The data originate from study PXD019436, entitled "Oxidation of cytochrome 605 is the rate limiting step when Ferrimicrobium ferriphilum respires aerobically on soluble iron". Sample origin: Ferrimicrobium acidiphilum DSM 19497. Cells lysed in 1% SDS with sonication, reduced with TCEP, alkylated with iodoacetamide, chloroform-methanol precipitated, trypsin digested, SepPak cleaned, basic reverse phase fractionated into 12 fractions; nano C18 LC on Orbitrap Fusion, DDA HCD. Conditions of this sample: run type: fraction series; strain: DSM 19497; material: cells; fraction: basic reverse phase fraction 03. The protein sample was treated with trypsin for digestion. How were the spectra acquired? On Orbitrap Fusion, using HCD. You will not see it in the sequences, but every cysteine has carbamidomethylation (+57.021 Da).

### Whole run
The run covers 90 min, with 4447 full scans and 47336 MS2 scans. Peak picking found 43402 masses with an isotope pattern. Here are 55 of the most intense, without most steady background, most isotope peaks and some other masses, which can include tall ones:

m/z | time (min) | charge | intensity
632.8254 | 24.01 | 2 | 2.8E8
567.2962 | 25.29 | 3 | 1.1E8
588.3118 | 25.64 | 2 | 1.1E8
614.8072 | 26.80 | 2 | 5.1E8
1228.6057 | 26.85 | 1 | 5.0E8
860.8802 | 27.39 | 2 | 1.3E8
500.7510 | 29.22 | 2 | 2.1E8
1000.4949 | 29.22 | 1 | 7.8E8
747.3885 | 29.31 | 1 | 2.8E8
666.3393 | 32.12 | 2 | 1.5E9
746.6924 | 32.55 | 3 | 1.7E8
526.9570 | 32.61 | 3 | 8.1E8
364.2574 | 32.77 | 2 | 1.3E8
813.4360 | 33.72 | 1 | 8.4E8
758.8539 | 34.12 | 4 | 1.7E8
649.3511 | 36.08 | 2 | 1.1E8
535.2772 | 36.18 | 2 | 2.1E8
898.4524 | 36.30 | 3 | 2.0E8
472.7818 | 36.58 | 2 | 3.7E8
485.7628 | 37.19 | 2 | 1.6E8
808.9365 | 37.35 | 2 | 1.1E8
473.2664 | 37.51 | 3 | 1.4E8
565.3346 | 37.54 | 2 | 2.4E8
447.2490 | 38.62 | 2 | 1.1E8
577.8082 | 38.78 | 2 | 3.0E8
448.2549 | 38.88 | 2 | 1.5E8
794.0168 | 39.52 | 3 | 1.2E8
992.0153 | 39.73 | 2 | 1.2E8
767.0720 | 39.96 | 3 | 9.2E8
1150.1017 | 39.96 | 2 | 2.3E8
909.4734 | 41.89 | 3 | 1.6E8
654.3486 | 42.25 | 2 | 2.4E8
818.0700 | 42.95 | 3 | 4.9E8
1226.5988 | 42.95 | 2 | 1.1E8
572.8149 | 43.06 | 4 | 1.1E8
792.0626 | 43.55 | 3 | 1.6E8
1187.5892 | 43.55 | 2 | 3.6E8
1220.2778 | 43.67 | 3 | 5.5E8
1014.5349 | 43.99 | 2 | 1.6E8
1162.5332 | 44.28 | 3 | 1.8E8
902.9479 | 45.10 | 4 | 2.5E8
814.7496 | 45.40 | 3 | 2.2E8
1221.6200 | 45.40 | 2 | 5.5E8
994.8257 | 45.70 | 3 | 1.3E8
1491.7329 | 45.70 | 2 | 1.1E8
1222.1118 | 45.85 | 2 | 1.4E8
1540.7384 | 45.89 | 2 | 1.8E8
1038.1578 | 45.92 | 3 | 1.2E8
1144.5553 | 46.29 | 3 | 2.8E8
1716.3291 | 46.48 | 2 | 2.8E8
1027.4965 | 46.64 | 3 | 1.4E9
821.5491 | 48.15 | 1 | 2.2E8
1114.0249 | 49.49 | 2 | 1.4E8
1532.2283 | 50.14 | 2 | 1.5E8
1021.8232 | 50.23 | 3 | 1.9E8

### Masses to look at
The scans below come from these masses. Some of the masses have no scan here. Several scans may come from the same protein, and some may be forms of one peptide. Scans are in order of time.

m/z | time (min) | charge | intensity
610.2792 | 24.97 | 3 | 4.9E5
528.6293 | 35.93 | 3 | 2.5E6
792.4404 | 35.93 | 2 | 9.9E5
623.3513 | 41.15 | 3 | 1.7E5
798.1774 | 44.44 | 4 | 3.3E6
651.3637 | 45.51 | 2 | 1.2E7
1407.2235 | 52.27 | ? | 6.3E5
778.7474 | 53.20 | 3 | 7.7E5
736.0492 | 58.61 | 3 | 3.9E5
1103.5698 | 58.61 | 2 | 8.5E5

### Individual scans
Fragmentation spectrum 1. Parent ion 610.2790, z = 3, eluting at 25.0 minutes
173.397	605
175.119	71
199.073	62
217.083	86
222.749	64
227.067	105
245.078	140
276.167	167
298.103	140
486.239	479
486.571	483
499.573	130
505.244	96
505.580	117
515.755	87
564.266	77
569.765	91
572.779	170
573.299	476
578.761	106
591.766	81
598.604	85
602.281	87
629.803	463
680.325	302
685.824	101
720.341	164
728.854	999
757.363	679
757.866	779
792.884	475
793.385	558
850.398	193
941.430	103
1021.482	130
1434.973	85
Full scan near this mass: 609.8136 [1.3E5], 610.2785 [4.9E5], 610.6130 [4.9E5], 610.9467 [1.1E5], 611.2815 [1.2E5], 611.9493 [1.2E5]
Possible peptides:
1. EDAGPTNNWRDPAETR - very strong
Source protein: Phosphoenolpyruvate carboxykinase [GTP] (pckG, A0A0D8FW99)
What each peak is:
m/z 175.119: y1
m/z 217.083: a2
m/z 227.067: b2-H2O
m/z 245.078: b2
m/z 276.167: y2
m/z 298.103: b3-H2O
m/z 505.244: y13 3+
m/z 505.580: y13 3+ iso1
m/z 515.755: y8 2+
m/z 564.266: y9-NH3 2+
m/z 572.779: y9 2+
m/z 573.299: y5
m/z 629.803: y10 2+
m/z 680.325: y11 2+
m/z 720.341: y12-NH3 2+
m/z 728.854: y12 2+
m/z 757.363: y13 2+
m/z 757.866: y13 2+ iso1
m/z 792.884: y14 2+
m/z 793.385: y14 2+ iso1
m/z 850.398: y15 2+

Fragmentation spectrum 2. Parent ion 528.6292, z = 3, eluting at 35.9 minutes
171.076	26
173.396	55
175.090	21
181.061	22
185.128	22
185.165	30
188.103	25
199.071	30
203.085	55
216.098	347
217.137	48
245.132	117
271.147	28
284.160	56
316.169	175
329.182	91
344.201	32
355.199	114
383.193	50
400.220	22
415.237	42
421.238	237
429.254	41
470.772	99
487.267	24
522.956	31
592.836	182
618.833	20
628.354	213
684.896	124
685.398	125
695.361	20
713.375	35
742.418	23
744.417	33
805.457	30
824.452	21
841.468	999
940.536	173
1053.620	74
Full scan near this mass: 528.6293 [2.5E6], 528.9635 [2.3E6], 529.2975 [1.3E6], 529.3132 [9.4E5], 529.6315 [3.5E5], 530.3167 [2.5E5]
Possible peptides:
1. TNLAMLVPTRPGWK - very strong
Source protein: Phosphoenolpyruvate carboxykinase [GTP] (pckG, A0A0D8FW99)
What each peak is:
m/z 175.090: internal-AM-CO
m/z 185.128: internal-LA
m/z 188.103: a2
m/z 199.071: b2-NH3
m/z 203.085: internal-AM
m/z 216.098: b2
m/z 217.137: internal-ML-CO
m/z 245.132: internal-ML
m/z 316.169: y2-NH3
m/z 329.182: b3
m/z 344.201: internal-MLV
m/z 383.193: b4-NH3
m/z 400.220: b4
m/z 415.237: internal-AMLV
m/z 421.238: y7 2+
m/z 429.254: internal-LAML
m/z 470.772: y8 2+
m/z 487.267: y4
m/z 522.956: precursor-NH3 3+
m/z 592.836: y10 2+
m/z 628.354: y11 2+
m/z 684.896: y12 2+
m/z 685.398: y12 2+ iso1
m/z 695.361: internal-PTRPGW
m/z 744.417: y6
m/z 841.468: y7
m/z 940.536: y8
m/z 1053.620: y9

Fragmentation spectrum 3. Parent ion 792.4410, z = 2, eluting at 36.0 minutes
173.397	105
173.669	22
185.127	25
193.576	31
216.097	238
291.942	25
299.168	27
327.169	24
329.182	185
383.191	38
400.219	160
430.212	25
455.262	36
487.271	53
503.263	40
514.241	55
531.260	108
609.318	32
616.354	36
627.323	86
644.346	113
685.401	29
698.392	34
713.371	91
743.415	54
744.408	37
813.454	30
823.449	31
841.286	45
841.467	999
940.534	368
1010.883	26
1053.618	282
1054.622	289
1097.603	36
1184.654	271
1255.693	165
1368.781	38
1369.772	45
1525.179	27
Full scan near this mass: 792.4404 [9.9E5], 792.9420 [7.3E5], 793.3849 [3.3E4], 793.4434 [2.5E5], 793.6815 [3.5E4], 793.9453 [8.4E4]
The same neutral mass as scan 2, in a different charge state and at about the same time. Shared peaks include scan 2's b2, b3, b4, y4, y6, y7, y8 and y9.
Possible peptides:
1. TNLAMLVPTRPGWK - very strong
Source protein: Phosphoenolpyruvate carboxykinase [GTP] (pckG, A0A0D8FW99)
What each peak is:
m/z 185.127: internal-LA
m/z 216.097: b2
m/z 299.168: internal-NLA
m/z 329.182: b3
m/z 383.191: b4-NH3
m/z 400.219: b4
m/z 430.212: internal-NLAM
m/z 487.271: y4
m/z 503.263: a5
m/z 514.241: b5-NH3
m/z 531.260: b5
m/z 627.323: b6-NH3
m/z 644.346: b6
m/z 743.415: b7
m/z 744.408: y6
m/z 823.449: b8-NH3
m/z 841.467: y7
m/z 940.534: y8
m/z 1053.618: y9
m/z 1054.622: y9 iso1
m/z 1097.603: b10
m/z 1184.654: y10
m/z 1255.693: y11
m/z 1368.781: y12

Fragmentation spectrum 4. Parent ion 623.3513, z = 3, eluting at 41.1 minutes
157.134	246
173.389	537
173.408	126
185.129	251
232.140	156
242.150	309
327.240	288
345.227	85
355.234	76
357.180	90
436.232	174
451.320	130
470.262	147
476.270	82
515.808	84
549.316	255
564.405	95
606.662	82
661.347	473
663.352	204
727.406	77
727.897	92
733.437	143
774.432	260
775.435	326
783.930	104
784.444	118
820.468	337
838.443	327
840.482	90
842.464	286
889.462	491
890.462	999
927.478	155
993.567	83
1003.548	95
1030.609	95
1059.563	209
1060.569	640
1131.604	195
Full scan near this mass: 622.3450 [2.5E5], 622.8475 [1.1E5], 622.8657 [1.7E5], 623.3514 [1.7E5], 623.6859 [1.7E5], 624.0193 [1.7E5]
Possible peptides:
1. LAPERDGVPISAILFGGR - strong
Source protein: Phosphoenolpyruvate carboxykinase [GTP] (pckG, A0A0D8FW99)
What each peak is:
m/z 157.134: a2
m/z 185.129: b2
m/z 232.140: y2
m/z 436.232: y4
m/z 515.808: y10 2+
m/z 549.316: y5
m/z 733.437: y7
m/z 820.468: y8
m/z 838.443: b8
m/z 842.464: y16 2+
m/z 1030.609: y10

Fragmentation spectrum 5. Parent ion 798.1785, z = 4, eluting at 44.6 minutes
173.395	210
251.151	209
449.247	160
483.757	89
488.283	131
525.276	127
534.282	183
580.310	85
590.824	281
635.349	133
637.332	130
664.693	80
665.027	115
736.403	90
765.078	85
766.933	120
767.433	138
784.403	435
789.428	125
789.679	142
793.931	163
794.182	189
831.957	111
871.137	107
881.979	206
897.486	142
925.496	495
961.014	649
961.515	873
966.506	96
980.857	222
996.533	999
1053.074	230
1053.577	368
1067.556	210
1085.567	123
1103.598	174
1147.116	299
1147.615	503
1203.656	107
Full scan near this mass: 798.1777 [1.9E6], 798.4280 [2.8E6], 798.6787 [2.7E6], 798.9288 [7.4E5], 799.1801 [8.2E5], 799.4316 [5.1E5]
Possible peptides:
1. HLETVGFISTLAASTEHLVVERPVDIAER - very strong
Source protein: Hydrolase (FEAC_13250, A0A0D8FVL9)
What each peak is:
m/z 251.151: b2
m/z 449.247: b8 2+
m/z 483.757: b9-H2O 2+
m/z 488.283: y4
m/z 534.282: b10-H2O 2+
m/z 580.310: b5
m/z 590.824: b11-H2O 2+
m/z 635.349: b12 2+
m/z 637.332: b6
m/z 664.693: y18 3+
m/z 665.027: y18 3+ iso1
m/z 765.078: y21 3+
m/z 766.933: y13 2+
m/z 767.433: y13 2+ iso1
m/z 784.403: b7
m/z 793.931: precursor-NH3 4+
m/z 794.182: precursor-NH3 4+ iso1
m/z 881.979: y15 2+
m/z 897.486: b8
m/z 925.496: y16 2+
m/z 961.014: y17 2+
m/z 961.515: y17 2+ iso1
m/z 966.506: b9-H2O
m/z 996.533: y18 2+
m/z 1053.074: y19 2+
m/z 1053.577: b20 2+
m/z 1067.556: b10-H2O
m/z 1085.567: b10
m/z 1103.598: y20 2+
m/z 1147.116: y21 2+
m/z 1147.615: y21 2+ iso1
m/z 1203.656: y22 2+

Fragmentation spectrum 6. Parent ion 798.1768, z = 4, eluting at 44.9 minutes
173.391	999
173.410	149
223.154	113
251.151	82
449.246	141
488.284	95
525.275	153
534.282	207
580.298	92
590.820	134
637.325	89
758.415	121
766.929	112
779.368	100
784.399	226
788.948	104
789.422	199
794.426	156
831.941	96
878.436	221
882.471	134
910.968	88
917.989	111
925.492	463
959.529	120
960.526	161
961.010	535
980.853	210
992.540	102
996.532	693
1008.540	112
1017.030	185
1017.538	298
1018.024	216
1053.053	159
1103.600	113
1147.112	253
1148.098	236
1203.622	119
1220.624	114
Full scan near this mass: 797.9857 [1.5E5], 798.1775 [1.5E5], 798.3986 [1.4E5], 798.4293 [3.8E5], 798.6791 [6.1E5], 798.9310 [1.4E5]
The same precursor as scan 5 and at about the same time. Shared peaks include that scan's b8 2+, y4, y13 2+, y16 2+, y17 2+, y18 2+, y20 2+ and y21 2+.
Possible peptides:
1. HLETVGFISTLAASTEHLVVERPVDIAER - strong
Source protein: Hydrolase (FEAC_13250, A0A0D8FVL9)
What each peak is:
m/z 223.154: a2
m/z 251.151: b2
m/z 449.246: b8 2+
m/z 488.284: y4
m/z 534.282: b10-H2O 2+
m/z 590.820: b11-H2O 2+
m/z 637.325: b6
m/z 758.415: y13-NH3 2+
m/z 766.929: y13 2+
m/z 784.399: b7
m/z 925.492: y16 2+
m/z 961.010: y17 2+
m/z 996.532: y18 2+
m/z 1103.600: y20 2+
m/z 1147.112: y21 2+

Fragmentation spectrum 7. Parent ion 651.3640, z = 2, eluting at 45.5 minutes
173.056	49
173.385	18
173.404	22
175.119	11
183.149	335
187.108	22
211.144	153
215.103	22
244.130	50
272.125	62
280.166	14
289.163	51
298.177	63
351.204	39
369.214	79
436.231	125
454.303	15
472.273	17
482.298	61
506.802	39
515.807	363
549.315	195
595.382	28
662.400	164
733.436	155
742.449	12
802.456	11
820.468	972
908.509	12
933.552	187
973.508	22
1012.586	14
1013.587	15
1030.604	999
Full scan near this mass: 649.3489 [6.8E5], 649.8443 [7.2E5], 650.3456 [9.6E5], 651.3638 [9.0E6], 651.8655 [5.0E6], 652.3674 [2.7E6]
Against scan 4, this peptide measures about 566.32 Da lighter. The peaks in common include scan 4's y4, y5, y7, y8, y10 and y10 2+. Shifted by that mass: scan 4's b8 to 272.125 (b3 here).
Possible peptides:
1. DGVPISAILFGGR - very strong
Source protein: Phosphoenolpyruvate carboxykinase [GTP] (pckG, A0A0D8FW99)
What each peak is:
m/z 173.056: b2
m/z 175.119: y1
m/z 183.149: internal-PI-CO
m/z 211.144: internal-PI
m/z 244.130: a3
m/z 272.125: b3
m/z 280.166: internal-PIS-H2O
m/z 289.163: y3
m/z 298.177: internal-PIS
m/z 369.214: internal-PISA
m/z 436.231: y4
m/z 482.298: internal-PISAI
m/z 506.802: y10-H2O 2+
m/z 515.807: y10 2+
m/z 549.315: y5
m/z 595.382: internal-PISAIL
m/z 662.400: y6
m/z 733.436: y7
m/z 802.456: y8-H2O
m/z 820.468: y8
m/z 933.552: y9
m/z 1030.604: y10

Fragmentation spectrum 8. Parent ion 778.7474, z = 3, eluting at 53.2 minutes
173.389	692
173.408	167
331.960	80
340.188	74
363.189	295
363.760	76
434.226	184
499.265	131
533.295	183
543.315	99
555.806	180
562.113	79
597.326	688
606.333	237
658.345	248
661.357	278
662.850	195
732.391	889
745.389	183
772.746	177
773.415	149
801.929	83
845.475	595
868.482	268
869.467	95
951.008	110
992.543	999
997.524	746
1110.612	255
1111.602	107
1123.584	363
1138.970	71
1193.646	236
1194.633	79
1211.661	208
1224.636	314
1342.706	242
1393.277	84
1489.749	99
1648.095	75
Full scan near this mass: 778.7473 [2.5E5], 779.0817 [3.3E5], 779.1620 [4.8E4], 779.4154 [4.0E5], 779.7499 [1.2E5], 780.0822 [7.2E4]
Possible peptides:
1. KSIDVDPLELTMFLAQVATDK - very strong
Source protein: Ribosomal silencing factor RsfS (rsfS, A0A0D8FYF7)
What each peak is:
m/z 340.188: internal-PLE
m/z 363.189: y3
m/z 434.226: y4
m/z 499.265: b9 2+
m/z 533.295: y5
m/z 543.315: b5
m/z 555.806: b10 2+
m/z 597.326: b11-H2O 2+
m/z 606.333: b11 2+
m/z 658.345: b6
m/z 661.357: y6
m/z 662.850: b12-H2O 2+
m/z 732.391: y7
m/z 745.389: b13 2+
m/z 772.746: precursor-H2O 3+
m/z 801.929: b14 2+
m/z 845.475: y8
m/z 868.482: b8
m/z 951.008: b17 2+
m/z 992.543: y9
m/z 997.524: b9
m/z 1110.612: b10
m/z 1123.584: y10
m/z 1193.646: b11-H2O
m/z 1194.633: b11-NH3
m/z 1211.661: b11
m/z 1224.636: y11
m/z 1342.706: b12

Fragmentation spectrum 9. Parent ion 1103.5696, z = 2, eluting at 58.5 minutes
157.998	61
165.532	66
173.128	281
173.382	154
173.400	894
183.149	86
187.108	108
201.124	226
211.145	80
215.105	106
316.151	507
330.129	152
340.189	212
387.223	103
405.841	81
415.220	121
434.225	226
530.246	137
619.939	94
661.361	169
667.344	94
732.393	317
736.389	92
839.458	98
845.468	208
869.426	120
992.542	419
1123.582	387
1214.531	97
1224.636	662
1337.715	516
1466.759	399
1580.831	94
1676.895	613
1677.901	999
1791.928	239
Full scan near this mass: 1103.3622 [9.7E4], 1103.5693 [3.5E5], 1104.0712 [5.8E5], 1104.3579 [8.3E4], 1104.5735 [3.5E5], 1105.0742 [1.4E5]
Against scan 8, the neutral mass is about 128.10 Da lighter. The peaks in common include scan 8's y4, y7, y8, y9, y10 and y11. Shifted by that mass: scan 8's b5 to 415.220 (b4 here), b6 to 530.246 (b5 here), b9 to 869.426 (b8 here).
Possible peptides:
1. SIDVDPLELTMFLAQVATDK - very strong
Source protein: Ribosomal silencing factor RsfS (rsfS, A0A0D8FYF7)
What each peak is:
m/z 173.128: a2
m/z 183.149: internal-PL-CO
m/z 187.108: internal-DV-CO
m/z 201.124: b2
m/z 211.145: internal-PL
m/z 215.105: internal-DV
m/z 316.151: b3
m/z 330.129: internal-DVD
m/z 340.189: internal-PLE
m/z 387.223: a4
m/z 415.220: b4
m/z 434.225: y4
m/z 530.246: b5
m/z 732.393: y7
m/z 845.468: y8
m/z 869.426: b8
m/z 992.542: y9
m/z 1123.582: y10
m/z 1224.636: y11
m/z 1337.715: y12
m/z 1466.759: y13
m/z 1676.895: y15
m/z 1677.901: y15 iso1
m/z 1791.928: y16

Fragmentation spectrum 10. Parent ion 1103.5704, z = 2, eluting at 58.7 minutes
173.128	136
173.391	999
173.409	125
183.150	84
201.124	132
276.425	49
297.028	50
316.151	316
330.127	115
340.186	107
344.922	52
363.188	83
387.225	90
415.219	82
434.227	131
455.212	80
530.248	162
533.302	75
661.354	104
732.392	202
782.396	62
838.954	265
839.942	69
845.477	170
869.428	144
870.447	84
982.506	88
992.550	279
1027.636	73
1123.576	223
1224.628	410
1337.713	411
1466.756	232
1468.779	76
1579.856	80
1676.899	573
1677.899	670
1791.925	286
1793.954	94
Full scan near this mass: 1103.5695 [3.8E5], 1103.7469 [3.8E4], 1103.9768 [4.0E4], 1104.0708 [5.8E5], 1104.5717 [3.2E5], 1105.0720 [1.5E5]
The same precursor as scan 9 and at about the same time. Recurring here: that scan's y8, y9, y10, y11, y12, y13, y15 and y16.
Possible peptides:
1. SIDVDPLELTMFLAQVATDK - very strong
Source protein: Ribosomal silencing factor RsfS (rsfS, A0A0D8FYF7)
What each peak is:
m/z 173.128: a2
m/z 201.124: b2
m/z 316.151: b3
m/z 340.186: internal-PLE
m/z 363.188: y3
m/z 387.225: a4
m/z 415.219: b4
m/z 434.227: y4
m/z 455.212: internal-DPLE
m/z 530.248: b5
m/z 533.302: y5
m/z 661.354: y6
m/z 732.392: y7
m/z 838.954: y15 2+
m/z 845.477: y8
m/z 869.428: b8
m/z 982.506: b9
m/z 992.550: y9
m/z 1123.576: y10
m/z 1224.628: y11
m/z 1337.713: y12
m/z 1466.756: y13
m/z 1579.856: y14
m/z 1676.899: y15
m/z 1677.899: y15 iso1
m/z 1791.925: y16

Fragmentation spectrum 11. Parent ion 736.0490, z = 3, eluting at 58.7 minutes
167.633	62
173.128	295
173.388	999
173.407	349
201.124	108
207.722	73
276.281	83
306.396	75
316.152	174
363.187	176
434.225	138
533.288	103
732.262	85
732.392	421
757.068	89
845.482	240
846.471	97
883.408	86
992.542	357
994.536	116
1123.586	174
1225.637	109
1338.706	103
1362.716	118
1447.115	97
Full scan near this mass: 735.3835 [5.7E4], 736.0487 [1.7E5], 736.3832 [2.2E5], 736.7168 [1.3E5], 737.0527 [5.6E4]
The same neutral mass as scan 9, in a different charge state and at about the same time. Shared peaks include that scan's b2, b3, y4, y7, y8, y9 and y10.
Possible peptides:
1. SIDVDPLELTMFLAQVATDK - strong
Source protein: Ribosomal silencing factor RsfS (rsfS, A0A0D8FYF7)
What each peak is:
m/z 173.128: a2
m/z 201.124: b2
m/z 316.152: b3
m/z 363.187: y3
m/z 434.225: y4
m/z 533.288: y5
m/z 732.392: y7
m/z 845.482: y8
m/z 992.542: y9
m/z 1123.586: y10

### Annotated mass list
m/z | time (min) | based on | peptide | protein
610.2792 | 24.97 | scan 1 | EDAGPTNNWRDPAETR | pckG
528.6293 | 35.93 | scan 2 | TNLAMLVPTRPGWK | pckG
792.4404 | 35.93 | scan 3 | TNLAMLVPTRPGWK | pckG
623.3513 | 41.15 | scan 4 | LAPERDGVPISAILFGGR | pckG
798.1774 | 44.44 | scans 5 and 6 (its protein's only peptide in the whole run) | HLETVGFISTLAASTEHLVVERPVDIAER | Hydrolase (A0A0D8FVL9) (rests on one peptide)
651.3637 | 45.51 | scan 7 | DGVPISAILFGGR | pckG
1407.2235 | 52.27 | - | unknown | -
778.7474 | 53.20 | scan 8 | KSIDVDPLELTMFLAQVATDK | rsfS
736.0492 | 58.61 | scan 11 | SIDVDPLELTMFLAQVATDK | rsfS
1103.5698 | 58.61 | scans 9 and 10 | SIDVDPLELTMFLAQVATDK | rsfS

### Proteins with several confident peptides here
- Scans 1, 2, 3, 4 and 7: 4 peptides of Phosphoenolpyruvate carboxykinase [GTP] (pckG, A0A0D8FW99). These scans cover residues 83-98, 265-278 and 386-403 of its 591 residues.
- Scans 8, 9, 10 and 11: 2 peptides of Ribosomal silencing factor RsfS (rsfS, A0A0D8FYF7). These scans cover residues 26-46 of its 149 residues.